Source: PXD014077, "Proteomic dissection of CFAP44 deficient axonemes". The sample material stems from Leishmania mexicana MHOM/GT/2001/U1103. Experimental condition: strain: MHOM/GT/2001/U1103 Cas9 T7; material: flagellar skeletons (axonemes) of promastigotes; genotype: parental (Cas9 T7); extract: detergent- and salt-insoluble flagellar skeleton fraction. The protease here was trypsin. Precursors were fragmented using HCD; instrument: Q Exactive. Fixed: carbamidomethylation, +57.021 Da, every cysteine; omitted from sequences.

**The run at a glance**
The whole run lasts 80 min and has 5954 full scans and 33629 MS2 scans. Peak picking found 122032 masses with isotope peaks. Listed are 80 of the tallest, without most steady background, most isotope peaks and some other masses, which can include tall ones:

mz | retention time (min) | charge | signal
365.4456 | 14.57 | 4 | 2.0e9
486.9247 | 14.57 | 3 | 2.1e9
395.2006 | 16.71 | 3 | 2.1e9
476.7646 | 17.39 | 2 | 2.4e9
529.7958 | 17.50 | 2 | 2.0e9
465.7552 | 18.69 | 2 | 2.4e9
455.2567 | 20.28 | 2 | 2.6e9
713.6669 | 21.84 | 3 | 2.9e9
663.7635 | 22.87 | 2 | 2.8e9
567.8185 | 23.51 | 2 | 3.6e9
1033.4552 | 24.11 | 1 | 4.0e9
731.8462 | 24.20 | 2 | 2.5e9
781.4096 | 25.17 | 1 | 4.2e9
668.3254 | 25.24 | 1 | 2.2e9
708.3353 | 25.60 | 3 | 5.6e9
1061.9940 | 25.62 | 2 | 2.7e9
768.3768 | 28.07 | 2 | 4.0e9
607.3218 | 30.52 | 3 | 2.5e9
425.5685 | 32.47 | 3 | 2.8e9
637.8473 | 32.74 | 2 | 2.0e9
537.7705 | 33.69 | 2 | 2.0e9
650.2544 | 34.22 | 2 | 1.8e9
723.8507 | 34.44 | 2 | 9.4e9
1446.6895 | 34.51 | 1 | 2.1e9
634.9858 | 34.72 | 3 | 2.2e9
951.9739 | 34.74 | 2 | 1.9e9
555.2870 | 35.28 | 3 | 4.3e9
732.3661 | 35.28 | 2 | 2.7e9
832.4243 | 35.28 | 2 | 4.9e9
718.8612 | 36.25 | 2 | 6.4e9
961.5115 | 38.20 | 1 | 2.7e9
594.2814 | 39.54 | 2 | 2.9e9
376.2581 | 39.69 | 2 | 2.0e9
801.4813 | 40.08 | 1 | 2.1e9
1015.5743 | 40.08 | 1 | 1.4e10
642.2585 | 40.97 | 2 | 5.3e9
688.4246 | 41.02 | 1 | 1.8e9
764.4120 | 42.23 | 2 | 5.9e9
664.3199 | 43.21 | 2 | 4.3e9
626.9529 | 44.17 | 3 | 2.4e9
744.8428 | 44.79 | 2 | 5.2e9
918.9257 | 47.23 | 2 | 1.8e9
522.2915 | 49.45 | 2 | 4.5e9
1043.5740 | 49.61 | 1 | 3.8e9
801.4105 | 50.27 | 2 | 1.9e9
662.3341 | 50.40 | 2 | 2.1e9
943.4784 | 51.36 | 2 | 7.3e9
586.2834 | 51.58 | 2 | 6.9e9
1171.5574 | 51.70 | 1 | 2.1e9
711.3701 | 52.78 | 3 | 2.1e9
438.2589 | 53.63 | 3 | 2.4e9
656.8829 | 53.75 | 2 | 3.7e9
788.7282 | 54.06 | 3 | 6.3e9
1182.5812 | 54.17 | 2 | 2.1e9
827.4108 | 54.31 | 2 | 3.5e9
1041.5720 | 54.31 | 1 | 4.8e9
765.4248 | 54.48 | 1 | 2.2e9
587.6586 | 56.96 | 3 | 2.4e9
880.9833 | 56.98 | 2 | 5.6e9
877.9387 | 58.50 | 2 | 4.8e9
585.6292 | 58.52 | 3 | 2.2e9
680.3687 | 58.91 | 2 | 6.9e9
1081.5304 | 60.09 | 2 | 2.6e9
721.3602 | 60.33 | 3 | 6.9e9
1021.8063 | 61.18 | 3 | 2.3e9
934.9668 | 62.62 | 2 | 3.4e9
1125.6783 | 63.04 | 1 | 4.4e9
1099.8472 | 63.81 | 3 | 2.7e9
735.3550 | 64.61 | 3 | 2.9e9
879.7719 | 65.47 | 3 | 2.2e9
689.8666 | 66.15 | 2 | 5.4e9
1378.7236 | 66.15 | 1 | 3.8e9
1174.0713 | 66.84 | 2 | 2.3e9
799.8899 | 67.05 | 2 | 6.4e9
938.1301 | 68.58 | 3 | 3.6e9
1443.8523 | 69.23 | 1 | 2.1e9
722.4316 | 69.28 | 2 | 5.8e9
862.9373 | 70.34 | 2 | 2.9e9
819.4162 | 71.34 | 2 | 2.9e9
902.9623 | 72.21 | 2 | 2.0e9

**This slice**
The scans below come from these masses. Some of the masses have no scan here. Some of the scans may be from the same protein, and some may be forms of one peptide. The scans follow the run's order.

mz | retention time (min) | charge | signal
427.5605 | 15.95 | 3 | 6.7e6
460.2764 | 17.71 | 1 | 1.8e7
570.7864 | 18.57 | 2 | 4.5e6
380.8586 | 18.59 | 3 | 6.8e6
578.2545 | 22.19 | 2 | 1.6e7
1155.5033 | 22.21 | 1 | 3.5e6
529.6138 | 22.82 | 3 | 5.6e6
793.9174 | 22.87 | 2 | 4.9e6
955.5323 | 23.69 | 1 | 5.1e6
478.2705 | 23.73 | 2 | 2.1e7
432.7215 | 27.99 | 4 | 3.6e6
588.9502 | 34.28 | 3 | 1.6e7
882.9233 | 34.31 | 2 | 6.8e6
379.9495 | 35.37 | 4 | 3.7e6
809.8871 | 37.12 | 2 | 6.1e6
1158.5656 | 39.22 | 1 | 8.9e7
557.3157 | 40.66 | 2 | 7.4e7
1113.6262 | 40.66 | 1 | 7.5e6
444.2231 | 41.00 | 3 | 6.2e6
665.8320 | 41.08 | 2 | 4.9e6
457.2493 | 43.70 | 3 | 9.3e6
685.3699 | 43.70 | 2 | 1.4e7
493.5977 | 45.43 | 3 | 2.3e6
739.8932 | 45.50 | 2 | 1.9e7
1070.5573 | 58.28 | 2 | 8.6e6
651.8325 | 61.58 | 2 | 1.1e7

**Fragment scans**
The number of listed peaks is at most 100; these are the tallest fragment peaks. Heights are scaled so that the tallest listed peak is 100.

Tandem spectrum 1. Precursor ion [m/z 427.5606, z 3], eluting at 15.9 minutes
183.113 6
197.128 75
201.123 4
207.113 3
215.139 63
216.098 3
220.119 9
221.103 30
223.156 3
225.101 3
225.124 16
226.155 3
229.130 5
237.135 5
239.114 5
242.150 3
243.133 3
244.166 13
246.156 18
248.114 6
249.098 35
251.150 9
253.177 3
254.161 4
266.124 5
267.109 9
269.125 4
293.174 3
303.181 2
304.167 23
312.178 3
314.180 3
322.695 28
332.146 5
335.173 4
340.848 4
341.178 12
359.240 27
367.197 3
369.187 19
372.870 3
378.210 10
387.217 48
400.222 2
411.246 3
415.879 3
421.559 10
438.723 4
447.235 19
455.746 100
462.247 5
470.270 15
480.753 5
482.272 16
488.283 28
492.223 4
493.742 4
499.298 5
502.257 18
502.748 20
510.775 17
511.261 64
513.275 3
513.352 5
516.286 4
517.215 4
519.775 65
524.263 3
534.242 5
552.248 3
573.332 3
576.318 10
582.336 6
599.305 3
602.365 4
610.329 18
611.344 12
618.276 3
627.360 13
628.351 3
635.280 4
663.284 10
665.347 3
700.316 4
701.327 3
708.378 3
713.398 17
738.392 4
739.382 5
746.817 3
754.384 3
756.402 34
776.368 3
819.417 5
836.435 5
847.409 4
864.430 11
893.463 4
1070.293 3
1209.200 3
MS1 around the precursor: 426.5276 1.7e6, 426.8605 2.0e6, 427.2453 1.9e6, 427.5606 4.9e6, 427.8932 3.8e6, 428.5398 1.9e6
Best hit: ELQHERELAR
Posterior probability: 99%
From: Uncharacterized protein (LMXM_07_0960, E9ALB3)
Fragment ions: a2+ (215.139), b2-H2O+ (225.124), y2-NH3+ (229.130), int. HE-CO (239.114), int. LQ (242.150), b2+ (243.133), y2+ (246.156), int. HE-H2O (249.098), int. QH (266.124), int. HE (267.109), y7+++ (304.167), y5-NH3++ (314.180), y5++ (322.695), y3+ (359.240), y6-H2O++ (378.210), y6++ (387.217), precursor-H2O+++ (421.559), y7-NH3++ (447.235), y7++ (455.746), y4-H2O+ (470.270), y4+ (488.283), y8-H2O++ (510.775), y8-NH3++ (511.261), y8++ (519.775), y9++ (576.318), y5-NH3+ (627.360), y6-NH3+ (756.402), b6-NH3+ (776.368), y7-NH3+ (893.463)

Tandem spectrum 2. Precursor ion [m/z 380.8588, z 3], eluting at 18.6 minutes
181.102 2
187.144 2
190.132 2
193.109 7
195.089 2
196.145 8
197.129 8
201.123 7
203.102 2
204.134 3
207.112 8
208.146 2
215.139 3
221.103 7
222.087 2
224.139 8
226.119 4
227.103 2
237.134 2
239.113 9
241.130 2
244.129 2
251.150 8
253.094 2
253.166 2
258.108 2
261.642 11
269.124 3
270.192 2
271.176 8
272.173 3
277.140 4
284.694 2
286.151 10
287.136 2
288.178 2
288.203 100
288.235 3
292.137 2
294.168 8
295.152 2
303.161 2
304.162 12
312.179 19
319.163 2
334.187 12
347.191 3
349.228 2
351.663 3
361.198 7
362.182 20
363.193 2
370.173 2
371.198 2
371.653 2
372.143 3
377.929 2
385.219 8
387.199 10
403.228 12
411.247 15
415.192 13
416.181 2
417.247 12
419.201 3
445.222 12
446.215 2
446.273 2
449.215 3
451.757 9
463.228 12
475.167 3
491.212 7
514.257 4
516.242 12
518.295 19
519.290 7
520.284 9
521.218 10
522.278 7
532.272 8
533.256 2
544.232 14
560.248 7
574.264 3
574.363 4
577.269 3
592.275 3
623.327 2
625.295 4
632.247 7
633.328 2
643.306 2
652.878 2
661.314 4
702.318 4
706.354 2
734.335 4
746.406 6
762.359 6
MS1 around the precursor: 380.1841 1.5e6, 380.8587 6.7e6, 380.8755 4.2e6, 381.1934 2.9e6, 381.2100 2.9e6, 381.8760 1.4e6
Best hit: QLHTEEDIR
Posterior probability: 90%
Fragment ions: b3-H2O++ (181.102), b2-H2O+ (224.139), y2-H2O+ (270.192), y2-NH3+ (271.176), y2+ (288.203), b3-H2O+ (361.198), b3-NH3+ (362.182), y3-H2O+ (385.219), y3+ (403.228), b4-NH3+ (463.228), int. TEED (475.167), y4-H2O+ (514.257), y4+ (532.272), b5-NH3+ (592.275), y5-H2O+ (643.306), y5+ (661.314), y6+ (762.359)
Further peaks fit a co-eluting peptide: THRLDTLER (3+), giving b2+ (239.113), y2+ (304.162), y3+ (417.247), y4+ (518.295), b5+ (623.327), y6+ (746.406)

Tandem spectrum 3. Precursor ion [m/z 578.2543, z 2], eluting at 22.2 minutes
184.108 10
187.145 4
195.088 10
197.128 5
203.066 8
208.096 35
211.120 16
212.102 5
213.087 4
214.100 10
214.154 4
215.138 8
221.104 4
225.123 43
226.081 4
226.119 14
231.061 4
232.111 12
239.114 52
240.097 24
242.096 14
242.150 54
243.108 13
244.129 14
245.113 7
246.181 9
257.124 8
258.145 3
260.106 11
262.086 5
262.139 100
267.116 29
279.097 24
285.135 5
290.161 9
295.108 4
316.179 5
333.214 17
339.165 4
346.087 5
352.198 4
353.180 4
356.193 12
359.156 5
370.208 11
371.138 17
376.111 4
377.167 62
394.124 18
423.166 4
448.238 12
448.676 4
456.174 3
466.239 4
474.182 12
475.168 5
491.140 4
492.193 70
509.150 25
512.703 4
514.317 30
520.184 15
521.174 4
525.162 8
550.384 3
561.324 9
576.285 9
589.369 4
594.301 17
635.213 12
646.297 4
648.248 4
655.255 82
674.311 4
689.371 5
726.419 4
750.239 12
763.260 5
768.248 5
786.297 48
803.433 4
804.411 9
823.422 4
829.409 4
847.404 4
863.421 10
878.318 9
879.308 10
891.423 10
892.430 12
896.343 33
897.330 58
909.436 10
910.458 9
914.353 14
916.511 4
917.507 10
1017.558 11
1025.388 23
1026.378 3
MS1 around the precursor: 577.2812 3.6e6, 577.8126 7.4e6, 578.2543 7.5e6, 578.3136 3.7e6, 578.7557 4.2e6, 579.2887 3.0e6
Best hit: LQQMYDDDK
Posterior probability: 99%
From: Uncharacterized protein (LMXM_07_0960, E9ALB3)
Fragment ions: int. DD-CO (203.066), a2+ (214.154), b2-NH3+ (225.123), int. DD (231.061), int. QM-CO (232.111), b2+ (242.150), y2-H2O+ (244.129), y2-NH3+ (245.113), int. QQ (257.124), int. QM (260.106), y2+ (262.139), int. MY-CO (267.116), int. YD (279.097), int. MY (295.108), int. DDD (346.087), b3-H2O+ (352.198), b3-NH3+ (353.180), y3-H2O+ (359.156), b3+ (370.208), y3+ (377.167), int. YDD (394.124), int. QMY (423.166), y7-H2O++ (448.676), y4-H2O+ (474.182), y4-NH3+ (475.168), y4+ (492.193), int. YDDD (509.150), y8-H2O++ (512.703), int. MYDD (525.162), b5-H2O+ (646.297), y5+ (655.255), y6+ (786.297), y7-H2O+ (896.343), y7-NH3+ (897.330), y7+ (914.353), y8-NH3+ (1025.388)
Further peaks fit a co-eluting peptide: HTLNQIDSVK (2+), giving b2+ (239.114), y2+ (246.181), y3+ (333.214), y4+ (448.238), b4+ (466.239), y5+ (561.324), b5+ (594.301), b8+ (909.436), y8+ (916.511), y9+ (1017.558)

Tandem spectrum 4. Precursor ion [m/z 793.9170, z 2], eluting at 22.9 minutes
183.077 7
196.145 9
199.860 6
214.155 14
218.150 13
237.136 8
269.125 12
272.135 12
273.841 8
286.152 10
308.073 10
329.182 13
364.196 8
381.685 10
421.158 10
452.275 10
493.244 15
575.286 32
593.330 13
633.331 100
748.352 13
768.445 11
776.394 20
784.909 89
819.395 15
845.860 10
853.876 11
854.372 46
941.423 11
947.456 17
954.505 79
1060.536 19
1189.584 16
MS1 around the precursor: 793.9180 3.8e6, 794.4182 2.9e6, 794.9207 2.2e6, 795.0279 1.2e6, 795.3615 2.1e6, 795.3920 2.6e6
Best hit: QLRELQADTASAQR
Posterior probability: 90%
From: Uncharacterized protein (LMXM_07_0960, E9ALB3)
Fragment ions: a2+ (214.155), y2-NH3+ (286.152), y6+ (633.331), y7+ (748.352), b6+ (768.445), precursor-H2O++ (784.909), y8+ (819.395), y9+ (947.456), b8+ (954.505), y10+ (1060.536), y11+ (1189.584)

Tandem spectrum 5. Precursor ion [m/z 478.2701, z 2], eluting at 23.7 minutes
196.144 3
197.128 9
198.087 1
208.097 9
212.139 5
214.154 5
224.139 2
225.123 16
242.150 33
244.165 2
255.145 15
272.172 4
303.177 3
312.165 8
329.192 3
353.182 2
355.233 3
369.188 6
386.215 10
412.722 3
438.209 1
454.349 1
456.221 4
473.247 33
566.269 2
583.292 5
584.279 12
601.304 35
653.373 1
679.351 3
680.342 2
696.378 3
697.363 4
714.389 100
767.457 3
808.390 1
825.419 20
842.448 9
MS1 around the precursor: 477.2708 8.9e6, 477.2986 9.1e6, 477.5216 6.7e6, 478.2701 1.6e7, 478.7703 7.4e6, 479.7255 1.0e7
Best hit: LQLQSGGPR
Posterior probability: 99%
From: Uncharacterized protein (LMXM_07_0960, E9ALB3)
Fragment ions: a2+ (214.154), b2-H2O+ (224.139), b2-NH3+ (225.123), b2+ (242.150), y2-NH3+ (255.145), y2+ (272.172), y3-NH3+ (312.165), y3+ (329.192), b3+ (355.233), y4-NH3+ (369.188), y4+ (386.215), y8-H2O++ (412.722), y5-NH3+ (456.221), y5+ (473.247), y6-H2O+ (583.292), y6-NH3+ (584.279), y6+ (601.304), y7-H2O+ (696.378), y7-NH3+ (697.363), y7+ (714.389), y8-NH3+ (825.419), y8+ (842.448)

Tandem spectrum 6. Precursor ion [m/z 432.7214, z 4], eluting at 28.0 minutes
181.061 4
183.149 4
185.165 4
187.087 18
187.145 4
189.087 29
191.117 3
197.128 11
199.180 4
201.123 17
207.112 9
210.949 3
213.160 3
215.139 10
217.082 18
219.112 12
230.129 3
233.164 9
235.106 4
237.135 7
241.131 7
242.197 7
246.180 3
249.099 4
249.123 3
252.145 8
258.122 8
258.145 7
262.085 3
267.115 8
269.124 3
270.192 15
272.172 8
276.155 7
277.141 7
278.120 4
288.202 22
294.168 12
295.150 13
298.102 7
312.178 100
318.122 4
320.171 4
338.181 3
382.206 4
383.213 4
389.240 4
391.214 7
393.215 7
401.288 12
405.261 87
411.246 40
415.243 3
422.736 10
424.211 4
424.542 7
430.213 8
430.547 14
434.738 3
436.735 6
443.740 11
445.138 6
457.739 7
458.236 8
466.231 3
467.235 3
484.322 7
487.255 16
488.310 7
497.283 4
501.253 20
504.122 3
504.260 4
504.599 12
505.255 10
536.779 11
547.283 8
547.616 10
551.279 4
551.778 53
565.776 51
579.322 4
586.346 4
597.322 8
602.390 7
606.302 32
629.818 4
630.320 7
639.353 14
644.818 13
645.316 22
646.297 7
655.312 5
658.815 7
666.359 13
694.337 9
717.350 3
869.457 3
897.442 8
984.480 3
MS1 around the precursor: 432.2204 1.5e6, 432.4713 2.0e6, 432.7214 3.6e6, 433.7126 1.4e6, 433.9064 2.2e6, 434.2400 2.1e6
Best hit: SELTRREEEWVHR picked at isotope +1
Posterior probability: 99%
From: Uncharacterized protein (LMXM_07_0960, E9ALB3)
Fragment ions: a2+ (189.087), b2+ (217.082), y2-H2O+ (294.168), y2-NH3+ (295.150), y2+ (312.178), y3+ (411.246), b7++ (436.735), b8++ (501.253), y11+++ (504.260), y11+++ M+1 (504.599), y12+++ (547.283), y12+++ M+1 (547.616), b9++ (565.776), y4+ (597.322), b10++ (658.815), b8-NH3+ (984.480)

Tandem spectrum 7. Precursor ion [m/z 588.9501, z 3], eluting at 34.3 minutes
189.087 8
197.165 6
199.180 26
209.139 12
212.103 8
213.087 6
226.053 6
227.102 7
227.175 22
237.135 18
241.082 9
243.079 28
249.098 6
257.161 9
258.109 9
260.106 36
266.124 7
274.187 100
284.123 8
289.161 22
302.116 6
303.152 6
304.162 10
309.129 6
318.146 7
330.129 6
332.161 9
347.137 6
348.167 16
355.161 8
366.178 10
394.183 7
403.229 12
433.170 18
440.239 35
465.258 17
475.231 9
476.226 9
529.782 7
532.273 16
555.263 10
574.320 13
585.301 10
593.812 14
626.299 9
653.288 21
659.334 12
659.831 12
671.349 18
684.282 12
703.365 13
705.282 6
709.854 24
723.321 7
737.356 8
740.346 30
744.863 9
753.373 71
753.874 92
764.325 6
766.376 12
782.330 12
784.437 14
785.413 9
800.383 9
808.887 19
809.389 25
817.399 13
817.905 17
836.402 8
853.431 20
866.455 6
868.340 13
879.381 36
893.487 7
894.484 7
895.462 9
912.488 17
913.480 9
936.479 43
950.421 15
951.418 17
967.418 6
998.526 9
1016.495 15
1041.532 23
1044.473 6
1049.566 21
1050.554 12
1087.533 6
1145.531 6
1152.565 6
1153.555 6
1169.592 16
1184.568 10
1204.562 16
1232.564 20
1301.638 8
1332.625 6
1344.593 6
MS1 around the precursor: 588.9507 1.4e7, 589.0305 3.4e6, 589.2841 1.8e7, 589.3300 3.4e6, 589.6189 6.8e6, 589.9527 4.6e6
Best hit: MQSTMQEQLREEVR
Posterior probability: 99%
From: Uncharacterized protein (LMXM_07_0960, E9ALB3)
Fragment ions: b2-NH3+ (243.079), y2-NH3+ (257.161), b2+ (260.106), y2+ (274.187), b3+ (347.137), y3+ (403.229), y7++ (465.258), y8++ (529.782), y4+ (532.273), y9-NH3++ (585.301), y9++ (593.812), y10++ (659.334), y10++ M+1 (659.831), y5-NH3+ (671.349), y11++ (709.854), y12-NH3++ (744.863), y12++ (753.373), y12++ M+1 (753.874), y6-NH3+ (784.437), y13-NH3++ (808.887), y13-NH3++ M+1 (809.389), y13++ (817.399), y13++ M+1 (817.905), y7-NH3+ (912.488), y8-NH3+ (1041.532), y9-NH3+ (1169.592), b11-H2O+ (1344.593)

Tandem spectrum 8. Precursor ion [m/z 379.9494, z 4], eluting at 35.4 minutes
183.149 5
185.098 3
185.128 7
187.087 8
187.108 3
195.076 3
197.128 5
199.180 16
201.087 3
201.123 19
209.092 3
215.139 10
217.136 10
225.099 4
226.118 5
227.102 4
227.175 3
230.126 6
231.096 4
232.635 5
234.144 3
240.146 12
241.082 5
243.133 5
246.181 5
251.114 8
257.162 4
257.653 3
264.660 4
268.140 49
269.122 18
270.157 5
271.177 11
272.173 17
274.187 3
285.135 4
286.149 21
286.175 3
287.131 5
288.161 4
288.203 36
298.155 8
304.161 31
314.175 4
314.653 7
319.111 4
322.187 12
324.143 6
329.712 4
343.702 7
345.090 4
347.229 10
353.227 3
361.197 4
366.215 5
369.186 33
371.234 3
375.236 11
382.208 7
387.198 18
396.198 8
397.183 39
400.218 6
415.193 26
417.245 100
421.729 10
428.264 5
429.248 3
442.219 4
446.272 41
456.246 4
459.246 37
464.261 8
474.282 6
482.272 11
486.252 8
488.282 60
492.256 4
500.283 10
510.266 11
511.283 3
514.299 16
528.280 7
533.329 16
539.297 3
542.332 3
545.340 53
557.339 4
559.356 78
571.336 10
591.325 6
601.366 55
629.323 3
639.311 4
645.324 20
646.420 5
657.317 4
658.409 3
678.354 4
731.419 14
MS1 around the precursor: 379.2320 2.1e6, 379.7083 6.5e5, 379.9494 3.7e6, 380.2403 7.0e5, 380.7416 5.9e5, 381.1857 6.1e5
Best hit: ERELEEWKLER
Posterior probability: 99%
From: Uncharacterized protein (LMXM_07_0960, E9ALB3)
Fragment ions: y4-NH3++ (264.660), b2-H2O+ (268.140), b2-NH3+ (269.122), b2+ (286.149), y2+ (304.161), y5++ (366.215), a3+ (387.198), b3-H2O+ (397.183), y3-NH3+ (400.218), b3+ (415.193), y3+ (417.245), y6-H2O++ (421.729), int. WKL (428.264), y7-H2O++ (486.252), a4+ (500.283), b4-H2O+ (510.266), b4+ (528.280), y4+ (545.340), a5+ (629.323), b5-H2O+ (639.311), b5+ (657.317), y5+ (731.419)

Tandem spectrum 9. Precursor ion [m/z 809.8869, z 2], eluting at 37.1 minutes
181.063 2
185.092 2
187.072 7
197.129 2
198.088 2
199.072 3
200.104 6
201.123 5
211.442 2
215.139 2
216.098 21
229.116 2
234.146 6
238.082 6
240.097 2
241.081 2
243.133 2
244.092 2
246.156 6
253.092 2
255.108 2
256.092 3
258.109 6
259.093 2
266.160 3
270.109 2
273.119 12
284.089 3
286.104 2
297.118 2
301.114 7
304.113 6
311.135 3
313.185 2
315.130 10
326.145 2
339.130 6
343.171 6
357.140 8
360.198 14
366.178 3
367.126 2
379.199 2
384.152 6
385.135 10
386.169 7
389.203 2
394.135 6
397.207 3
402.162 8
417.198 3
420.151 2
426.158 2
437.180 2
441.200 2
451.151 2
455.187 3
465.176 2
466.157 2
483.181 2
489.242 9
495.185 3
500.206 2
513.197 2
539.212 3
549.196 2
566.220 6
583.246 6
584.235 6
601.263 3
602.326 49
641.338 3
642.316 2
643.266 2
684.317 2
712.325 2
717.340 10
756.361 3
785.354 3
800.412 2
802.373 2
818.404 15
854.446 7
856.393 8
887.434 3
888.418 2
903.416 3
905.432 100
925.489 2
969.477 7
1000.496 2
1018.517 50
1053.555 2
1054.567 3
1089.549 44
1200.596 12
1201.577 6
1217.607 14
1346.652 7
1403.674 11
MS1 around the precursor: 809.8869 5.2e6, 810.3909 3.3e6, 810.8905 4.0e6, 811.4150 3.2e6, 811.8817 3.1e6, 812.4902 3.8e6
Best hit: TNGEQAISTDIENAR
Posterior probability: 99%
From: Uncharacterized protein (LMXM_07_0960, E9ALB3)
Fragment ions: int. GE (187.072), b2-H2O+ (198.088), b2-NH3+ (199.072), int. QA (200.104), int. IS (201.123), int. IE-CO (215.139), b2+ (216.098), int. DI (229.116), int. EQ-H2O (240.097), int. IE (243.133), int. EN (244.092), y2+ (246.156), b3-H2O+ (255.108), b3-NH3+ (256.092), int. EQ (258.109), b3+ (273.119), int. STD-H2O (286.104), int. GEQ-H2O (297.118), int. NGE (301.114), int. STD (304.113), int. QAI (313.185), int. GEQ (315.130), y3-NH3+ (343.171), y3+ (360.198), b4-H2O+ (384.152), b4-NH3+ (385.135), int. GEQA (386.169), b4+ (402.162), int. ISTD (417.198), y4+ (489.242), b5-NH3+ (513.197), b6-H2O+ (583.246), b6-NH3+ (584.235), b6+ (601.263), y5+ (602.326), y7+ (818.404), y8-H2O+ (887.434), y8+ (905.432), y9-H2O+ (1000.496), y9+ (1018.517), y10+ (1089.549), y11-NH3+ (1200.596), y11+ (1217.607), y12+ (1346.652), y13+ (1403.674)

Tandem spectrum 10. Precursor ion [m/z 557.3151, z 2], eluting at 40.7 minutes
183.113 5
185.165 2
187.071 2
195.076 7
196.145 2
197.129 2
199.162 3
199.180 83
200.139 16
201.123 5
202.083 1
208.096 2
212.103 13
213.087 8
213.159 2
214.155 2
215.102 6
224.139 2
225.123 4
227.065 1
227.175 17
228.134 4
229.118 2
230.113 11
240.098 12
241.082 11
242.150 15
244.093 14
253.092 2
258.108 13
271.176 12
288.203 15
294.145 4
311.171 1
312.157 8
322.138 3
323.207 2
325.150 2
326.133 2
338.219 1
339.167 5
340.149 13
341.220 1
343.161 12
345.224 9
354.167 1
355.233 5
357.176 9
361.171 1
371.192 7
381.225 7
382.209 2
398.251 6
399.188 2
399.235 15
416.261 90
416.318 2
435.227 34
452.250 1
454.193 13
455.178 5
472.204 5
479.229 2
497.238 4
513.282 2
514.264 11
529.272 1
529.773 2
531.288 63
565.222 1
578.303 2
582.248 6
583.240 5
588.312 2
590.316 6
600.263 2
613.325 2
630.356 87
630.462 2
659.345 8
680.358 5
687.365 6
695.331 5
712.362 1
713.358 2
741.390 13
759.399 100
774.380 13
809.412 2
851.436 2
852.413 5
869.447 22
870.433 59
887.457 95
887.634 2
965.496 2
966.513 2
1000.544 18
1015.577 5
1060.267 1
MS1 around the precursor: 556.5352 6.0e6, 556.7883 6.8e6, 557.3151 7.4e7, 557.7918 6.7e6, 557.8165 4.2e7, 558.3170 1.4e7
Best hit: LLQEVDQLR
Posterior probability: 99%
From: Uncharacterized protein (LMXM_07_0960, E9ALB3)
Fragment ions: a2+ (199.180), int. EV-CO (201.123), int. LQ-CO (214.155), int. VD (215.102), b2+ (227.175), int. EV (229.118), int. QE-CO (230.113), int. QE-H2O (240.098), int. LQ (242.150), int. DQ (244.093), int. QE (258.108), y2-NH3+ (271.176), y2+ (288.203), int. QEV-H2O (339.167), int. VDQ (343.161), b3+ (355.233), int. QEV (357.176), int. LQE (371.192), y3-H2O+ (398.251), y3-NH3+ (399.235), y3+ (416.261), y7-H2O++ (435.227), int. QEVD (472.204), y4-H2O+ (513.282), y4-NH3+ (514.264), y4+ (531.288), y5-NH3+ (613.325), y5+ (630.356), b6-H2O+ (680.358), y6-H2O+ (741.390), y6+ (759.399), y7-H2O+ (869.447), y7-NH3+ (870.433), y7+ (887.457), y8+ (1000.544)
Further peaks fit a co-eluting peptide: NLIDAGADGIR (2+), giving b2+ (228.134), b3+ (341.220), y3+ (345.224), y6+ (588.312), y7+ (659.345)

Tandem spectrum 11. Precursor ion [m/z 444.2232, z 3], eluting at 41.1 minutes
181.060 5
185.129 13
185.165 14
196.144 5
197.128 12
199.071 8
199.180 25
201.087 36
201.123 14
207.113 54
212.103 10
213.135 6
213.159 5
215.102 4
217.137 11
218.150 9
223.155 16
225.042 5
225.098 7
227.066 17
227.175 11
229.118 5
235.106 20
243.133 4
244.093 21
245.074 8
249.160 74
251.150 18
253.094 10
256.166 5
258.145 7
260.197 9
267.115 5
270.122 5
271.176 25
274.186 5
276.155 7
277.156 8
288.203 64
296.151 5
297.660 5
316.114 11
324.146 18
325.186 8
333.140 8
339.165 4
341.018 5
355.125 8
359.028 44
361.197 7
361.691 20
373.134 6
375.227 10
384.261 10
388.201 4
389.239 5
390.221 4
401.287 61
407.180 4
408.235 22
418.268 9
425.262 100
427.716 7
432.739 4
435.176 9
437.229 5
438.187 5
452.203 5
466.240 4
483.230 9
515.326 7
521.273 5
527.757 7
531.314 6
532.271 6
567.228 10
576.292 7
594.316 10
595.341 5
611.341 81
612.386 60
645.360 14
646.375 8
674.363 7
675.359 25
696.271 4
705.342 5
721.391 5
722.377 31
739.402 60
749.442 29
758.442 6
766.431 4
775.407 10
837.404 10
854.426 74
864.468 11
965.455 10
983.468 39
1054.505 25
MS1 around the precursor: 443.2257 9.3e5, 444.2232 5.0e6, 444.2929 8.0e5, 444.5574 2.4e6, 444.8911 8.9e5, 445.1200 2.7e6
Best hit: LYAEDQWHIR
Posterior probability: 99%
From: Uncharacterized protein (LMXM_07_0960, E9ALB3)
Fragment ions: int. AE (201.087), int. YA-CO (207.113), y3++ (213.135), int. HI-CO (223.155), int. ED-H2O (227.066), int. YA (235.106), int. DQ (244.093), int. ED (245.074), a2+ (249.160), int. HI (251.150), y2-NH3+ (271.176), b2+ (277.156), y2+ (288.203), int. WH-CO (296.151), y4-NH3++ (297.660), int. AED (316.114), int. WH (324.146), int. EDQ-H2O (355.125), y5-NH3++ (361.691), int. EDQ (373.134), y3-NH3+ (408.235), y3+ (425.262), y6++ (427.716), int. WHI (437.229), int. QWH (452.203), y7-H2O++ (483.230), y8++ (527.757), int. DQWH (567.228), y4-NH3+ (594.316), y4+ (611.341), y5-NH3+ (722.377), y5+ (739.402), y6-NH3+ (837.404), y6+ (854.426), y7-H2O+ (965.455), y7+ (983.468), y8+ (1054.505)
Further peaks fit a co-eluting peptide: ILAAVDHPNIIR (3+), giving b2+ (227.175), y3+ (401.287), y4+ (515.326), y5+ (612.386), y6+ (749.442), y7+ (864.468)

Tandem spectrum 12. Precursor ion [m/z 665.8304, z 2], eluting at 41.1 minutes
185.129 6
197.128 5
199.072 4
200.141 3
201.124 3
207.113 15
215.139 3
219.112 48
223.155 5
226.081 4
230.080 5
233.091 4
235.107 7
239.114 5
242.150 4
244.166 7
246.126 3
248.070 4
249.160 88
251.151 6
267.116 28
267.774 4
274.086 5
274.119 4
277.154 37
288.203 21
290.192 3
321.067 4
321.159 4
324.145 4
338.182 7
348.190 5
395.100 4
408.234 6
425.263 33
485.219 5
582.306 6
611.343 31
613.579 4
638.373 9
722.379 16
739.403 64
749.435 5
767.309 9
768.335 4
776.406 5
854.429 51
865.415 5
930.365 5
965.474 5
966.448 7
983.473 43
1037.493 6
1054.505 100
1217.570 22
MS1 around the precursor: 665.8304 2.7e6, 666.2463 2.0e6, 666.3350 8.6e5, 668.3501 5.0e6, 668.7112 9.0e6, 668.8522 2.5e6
The same neutral mass as scan 11, at another charge and at about the same time. Recurring here: that scan's b2+, y2+, y3+, y4+, y5+, y6+, y7+ and y8+.
Best hit: LYAEDQWHIR
Posterior probability: 99%
From: Uncharacterized protein (LMXM_07_0960, E9ALB3)
Fragment ions: int. YA-CO (207.113), int. HI-CO (223.155), int. YA (235.107), a2+ (249.160), int. HI (251.151), b2+ (277.154), y2+ (288.203), int. WH (324.145), b3+ (348.190), y3-NH3+ (408.234), y3+ (425.263), y4+ (611.343), y5-NH3+ (722.379), y5+ (739.403), y6+ (854.429), y7-NH3+ (966.448), y7+ (983.473), y8-NH3+ (1037.493), y8+ (1054.505), y9+ (1217.570)

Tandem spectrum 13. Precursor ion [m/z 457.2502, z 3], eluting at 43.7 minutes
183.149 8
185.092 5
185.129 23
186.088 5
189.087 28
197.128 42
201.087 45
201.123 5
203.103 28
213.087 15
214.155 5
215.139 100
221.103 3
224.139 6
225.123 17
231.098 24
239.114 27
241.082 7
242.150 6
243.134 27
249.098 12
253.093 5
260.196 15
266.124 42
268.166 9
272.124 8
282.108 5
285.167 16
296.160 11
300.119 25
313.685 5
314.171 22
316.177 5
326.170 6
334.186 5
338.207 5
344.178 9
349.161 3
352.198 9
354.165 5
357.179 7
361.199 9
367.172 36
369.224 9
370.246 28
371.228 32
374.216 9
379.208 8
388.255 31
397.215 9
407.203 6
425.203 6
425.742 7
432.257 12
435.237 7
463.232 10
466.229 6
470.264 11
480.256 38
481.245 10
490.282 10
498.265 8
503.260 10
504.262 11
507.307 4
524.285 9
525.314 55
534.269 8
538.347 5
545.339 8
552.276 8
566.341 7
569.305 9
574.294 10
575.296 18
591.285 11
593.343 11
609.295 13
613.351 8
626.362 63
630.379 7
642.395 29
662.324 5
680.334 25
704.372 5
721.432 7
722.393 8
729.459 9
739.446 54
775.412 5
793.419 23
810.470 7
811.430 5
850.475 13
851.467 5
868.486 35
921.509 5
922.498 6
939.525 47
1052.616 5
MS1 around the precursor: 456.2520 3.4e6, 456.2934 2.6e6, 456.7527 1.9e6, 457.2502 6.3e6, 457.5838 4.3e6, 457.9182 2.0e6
Best hit: STELAELTHQLK
Posterior probability: 99%
From: Uncharacterized protein (LMXM_07_0960, E9ALB3)
Fragment ions: b2+ (189.087), y2+ (260.196), int. ELA-H2O (296.160), b3-H2O+ (300.119), y5++ (313.685), int. ELA (314.171), int. LTH-H2O (334.186), int. THQ-H2O (349.161), int. LTH (352.198), int. THQ (367.172), y3-H2O+ (370.246), y3-NH3+ (371.228), int. HQL (379.208), y3+ (388.255), y7-H2O++ (425.742), y8++ (470.264), int. LTHQ (480.256), y4-H2O+ (507.307), y4+ (525.314), y5+ (626.362), y6-H2O+ (721.432), y6+ (739.446), y7-H2O+ (850.475), y7-NH3+ (851.467), y7+ (868.486), y8-H2O+ (921.509), y8-NH3+ (922.498), y8+ (939.525), y9+ (1052.616)

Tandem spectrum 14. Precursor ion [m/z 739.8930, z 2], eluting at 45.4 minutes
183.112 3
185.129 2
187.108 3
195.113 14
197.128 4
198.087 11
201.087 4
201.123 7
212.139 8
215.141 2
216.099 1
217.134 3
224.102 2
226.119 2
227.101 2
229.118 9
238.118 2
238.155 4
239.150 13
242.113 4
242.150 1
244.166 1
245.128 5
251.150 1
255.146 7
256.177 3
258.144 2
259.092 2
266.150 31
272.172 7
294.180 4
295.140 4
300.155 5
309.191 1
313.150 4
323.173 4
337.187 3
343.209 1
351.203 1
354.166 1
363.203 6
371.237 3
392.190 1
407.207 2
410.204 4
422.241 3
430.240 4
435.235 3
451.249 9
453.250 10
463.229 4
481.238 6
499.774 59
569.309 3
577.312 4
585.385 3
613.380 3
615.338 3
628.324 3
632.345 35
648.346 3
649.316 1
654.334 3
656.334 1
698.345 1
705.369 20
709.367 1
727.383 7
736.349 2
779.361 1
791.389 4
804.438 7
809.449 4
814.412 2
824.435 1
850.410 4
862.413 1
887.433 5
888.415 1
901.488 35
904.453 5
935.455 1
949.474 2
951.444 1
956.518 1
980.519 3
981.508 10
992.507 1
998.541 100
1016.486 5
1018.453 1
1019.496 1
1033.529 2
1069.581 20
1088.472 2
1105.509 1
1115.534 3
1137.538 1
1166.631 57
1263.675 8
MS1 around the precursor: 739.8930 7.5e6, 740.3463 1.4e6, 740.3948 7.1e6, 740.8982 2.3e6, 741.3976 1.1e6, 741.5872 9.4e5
Best hit: GSAPPAPPVGAFSAPR
Posterior probability: 99%
From: Uncharacterized protein (LMXM_07_0960, E9ALB3)
Fragment ions: int. PP (195.113), int. PV (197.128), b3-H2O+ (198.087), b3+ (216.099), y2-NH3+ (255.146), int. APP (266.150), y2+ (272.172), int. PPV (294.180), b4-H2O+ (295.140), b4+ (313.150), int. APPA (337.187), y3+ (343.209), int. PPVG (351.203), int. PPAP (363.203), b5-H2O+ (392.190), b5+ (410.204), int. PPVGA (422.241), y4+ (430.240), y9++ (451.249), b6-H2O+ (463.229), b6+ (481.238), y10++ (499.774), int. PPVGAF (569.309), y5+ (577.312), y13++ (632.345), y6+ (648.346), y7+ (705.369), y8+ (804.438), y9+ (901.488), y10-NH3+ (981.508), y10+ (998.541), y11+ (1069.581), y12+ (1166.631), y13+ (1263.675)

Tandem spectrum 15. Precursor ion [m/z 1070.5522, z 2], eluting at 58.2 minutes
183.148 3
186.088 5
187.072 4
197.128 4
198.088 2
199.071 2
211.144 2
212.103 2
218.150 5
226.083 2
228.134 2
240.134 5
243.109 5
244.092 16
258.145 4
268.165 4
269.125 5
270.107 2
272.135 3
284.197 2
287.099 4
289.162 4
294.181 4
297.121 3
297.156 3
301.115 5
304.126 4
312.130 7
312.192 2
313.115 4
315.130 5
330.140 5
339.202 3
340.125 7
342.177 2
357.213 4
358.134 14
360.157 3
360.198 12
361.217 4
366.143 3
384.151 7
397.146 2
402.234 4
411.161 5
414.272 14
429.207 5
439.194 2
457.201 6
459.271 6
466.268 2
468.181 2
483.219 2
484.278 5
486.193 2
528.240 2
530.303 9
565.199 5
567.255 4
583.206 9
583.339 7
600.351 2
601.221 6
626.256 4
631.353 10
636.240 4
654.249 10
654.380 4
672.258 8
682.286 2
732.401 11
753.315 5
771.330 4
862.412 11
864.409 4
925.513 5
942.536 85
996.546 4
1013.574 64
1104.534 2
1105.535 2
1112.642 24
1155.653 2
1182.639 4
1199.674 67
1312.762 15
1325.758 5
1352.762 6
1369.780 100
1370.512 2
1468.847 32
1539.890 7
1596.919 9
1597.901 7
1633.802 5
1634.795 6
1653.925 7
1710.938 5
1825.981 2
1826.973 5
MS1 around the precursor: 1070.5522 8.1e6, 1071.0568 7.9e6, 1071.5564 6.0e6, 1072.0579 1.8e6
Best hit: ADGAN(deam)GGGAVGLSVAPLTTAVANR
Posterior probability: 90%
From: Uncharacterized protein (LMXM_07_0960, E9ALB3)
Fragment ions: int. PL-CO (183.148), int. AN (186.088), b2+ (187.072), int. PL (211.144), b3-H2O+ (226.083), int. GAV (228.134), int. GLS-H2O (240.134), int. GGGA (243.109), b3+ (244.092), int. GLS (258.145), int. VAP (268.165), y2-NH3+ (272.135), int. N(deam)GGG (287.099), y2+ (289.162), int. PLT-H2O (294.181), b4-H2O+ (297.121), int. GAN(deam)G (301.115), int. PLT (312.192), b4+ (315.130), int. VGLS (357.213), y3+ (360.198), y4+ (459.271), int. PLTTA (484.278), y5+ (530.303), b8-H2O+ (583.206), b8+ (601.221), y6+ (631.353), b9-H2O+ (654.249), b9+ (672.258), y7+ (732.401), b10-H2O+ (753.315), b10+ (771.330), y9-NH3+ (925.513), y9+ (942.536), y10-NH3+ (996.546), y10+ (1013.574), y11+ (1112.642), y12-NH3+ (1182.639), y12+ (1199.674), y13+ (1312.762), y14-NH3+ (1352.762), y14+ (1369.780), y15+ (1468.847), y16+ (1539.890), y17+ (1596.919), y18+ (1653.925), y19+ (1710.938), y20+ (1825.981)

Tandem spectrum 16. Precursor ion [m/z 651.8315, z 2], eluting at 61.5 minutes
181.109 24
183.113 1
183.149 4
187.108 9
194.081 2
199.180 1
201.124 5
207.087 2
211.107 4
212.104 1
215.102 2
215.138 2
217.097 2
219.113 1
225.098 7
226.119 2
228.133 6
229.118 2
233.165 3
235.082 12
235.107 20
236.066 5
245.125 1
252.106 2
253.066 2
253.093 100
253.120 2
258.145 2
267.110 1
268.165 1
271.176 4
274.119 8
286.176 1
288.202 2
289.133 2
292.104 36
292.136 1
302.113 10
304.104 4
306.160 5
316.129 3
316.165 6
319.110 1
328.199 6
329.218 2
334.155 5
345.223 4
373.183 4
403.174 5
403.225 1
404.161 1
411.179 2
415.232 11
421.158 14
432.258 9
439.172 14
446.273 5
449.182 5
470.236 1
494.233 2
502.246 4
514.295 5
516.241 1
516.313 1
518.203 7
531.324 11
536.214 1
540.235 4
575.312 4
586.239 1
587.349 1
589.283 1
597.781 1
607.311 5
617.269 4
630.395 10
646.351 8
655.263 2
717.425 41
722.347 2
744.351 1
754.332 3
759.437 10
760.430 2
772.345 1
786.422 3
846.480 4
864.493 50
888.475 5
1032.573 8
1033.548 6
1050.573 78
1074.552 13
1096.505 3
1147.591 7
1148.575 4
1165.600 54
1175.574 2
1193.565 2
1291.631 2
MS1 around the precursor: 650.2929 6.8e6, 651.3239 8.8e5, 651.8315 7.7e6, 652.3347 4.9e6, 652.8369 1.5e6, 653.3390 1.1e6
Best hit: HDWFSVVSGLR
Posterior probability: 99%
From: Uncharacterized protein (LMXM_07_0960, E9ALB3)
Fragment ions: int. SV (187.108), int. FS-H2O (217.097), a2+ (225.098), b2-H2O+ (235.082), int. FS (235.107), b2+ (253.093), int. SGL (258.145), int. SVV-H2O (268.165), y2-NH3+ (271.176), int. DW-CO (274.119), int. SVV (286.176), y2+ (288.202), int. DW (302.113), int. WF-CO (306.160), y3-NH3+ (328.199), int. WF (334.155), y3+ (345.223), a3+ (411.179), y4-NH3+ (415.232), b3-H2O+ (421.158), y4+ (432.258), b3+ (439.172), int. DWF (449.182), y5-NH3+ (514.295), y5+ (531.324), int. DWFS (536.214), b4+ (586.239), y6+ (630.395), b5-H2O+ (655.263), y7+ (717.425), a6+ (744.351), b6-H2O+ (754.332), b6+ (772.345), y8-H2O+ (846.480), y8+ (864.493), y9-NH3+ (1033.548), y9+ (1050.573), y10-H2O+ (1147.591), y10-NH3+ (1148.575), y10+ (1165.600)
Further peaks fit a co-eluting peptide: VQWELAEALSR (2+), giving b2+ (228.133), y4+ (446.273), y5+ (575.312), y6+ (646.351), y7+ (759.437), y8+ (888.475), y9+ (1074.552)

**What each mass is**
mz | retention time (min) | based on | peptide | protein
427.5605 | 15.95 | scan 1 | ELQHERELAR | Uncharacterized protein (E9ALB3)
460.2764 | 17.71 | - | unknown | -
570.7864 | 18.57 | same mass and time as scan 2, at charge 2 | QLHTEEDIR | -
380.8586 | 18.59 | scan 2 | QLHTEEDIR | -
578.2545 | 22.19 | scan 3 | LQQMYDDDK | Uncharacterized protein (E9ALB3)
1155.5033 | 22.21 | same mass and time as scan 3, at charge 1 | LQQMYDDDK | Uncharacterized protein (E9ALB3)
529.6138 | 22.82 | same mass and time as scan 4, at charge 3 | QLRELQADTASAQR | Uncharacterized protein (E9ALB3)
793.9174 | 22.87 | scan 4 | QLRELQADTASAQR | Uncharacterized protein (E9ALB3)
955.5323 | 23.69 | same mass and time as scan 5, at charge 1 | LQLQSGGPR | Uncharacterized protein (E9ALB3)
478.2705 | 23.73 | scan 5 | LQLQSGGPR | Uncharacterized protein (E9ALB3)
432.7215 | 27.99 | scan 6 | SELTRREEEWVHR picked at isotope +1 | Uncharacterized protein (E9ALB3)
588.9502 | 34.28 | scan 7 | MQSTMQEQLREEVR | Uncharacterized protein (E9ALB3)
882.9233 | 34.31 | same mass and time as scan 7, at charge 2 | MQSTMQEQLREEVR | Uncharacterized protein (E9ALB3)
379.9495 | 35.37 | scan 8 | ERELEEWKLER | Uncharacterized protein (E9ALB3)
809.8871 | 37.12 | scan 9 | TNGEQAISTDIENAR | Uncharacterized protein (E9ALB3)
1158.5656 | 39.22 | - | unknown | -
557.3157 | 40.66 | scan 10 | LLQEVDQLR | Uncharacterized protein (E9ALB3)
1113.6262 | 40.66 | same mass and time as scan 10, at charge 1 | LLQEVDQLR | Uncharacterized protein (E9ALB3)
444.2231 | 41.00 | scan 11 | LYAEDQWHIR | Uncharacterized protein (E9ALB3)
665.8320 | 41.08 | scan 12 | LYAEDQWHIR | Uncharacterized protein (E9ALB3)
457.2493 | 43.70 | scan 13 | STELAELTHQLK | Uncharacterized protein (E9ALB3)
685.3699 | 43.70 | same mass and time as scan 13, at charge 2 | STELAELTHQLK | Uncharacterized protein (E9ALB3)
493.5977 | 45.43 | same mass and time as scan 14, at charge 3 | GSAPPAPPVGAFSAPR | Uncharacterized protein (E9ALB3)
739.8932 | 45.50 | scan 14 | GSAPPAPPVGAFSAPR | Uncharacterized protein (E9ALB3)
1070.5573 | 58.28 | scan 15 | ADGAN(deam)GGGAVGLSVAPLTTAVANR | Uncharacterized protein (E9ALB3)
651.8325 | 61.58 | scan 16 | HDWFSVVSGLR | Uncharacterized protein (E9ALB3)

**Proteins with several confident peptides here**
- Scans 1, 3, 4, 5, 6, 7, 8, 9, 10, 11, 12, 13, 14, 15 and 16: 14 peptides of Uncharacterized protein (LMXM_07_0960, E9ALB3). These scans cover residues 26-76, 96-105, 149-159, 179-188, 217-230, 238-250, 259-270, 293-310, 332-340, 406-420 and 459-472 of its 1155 residues.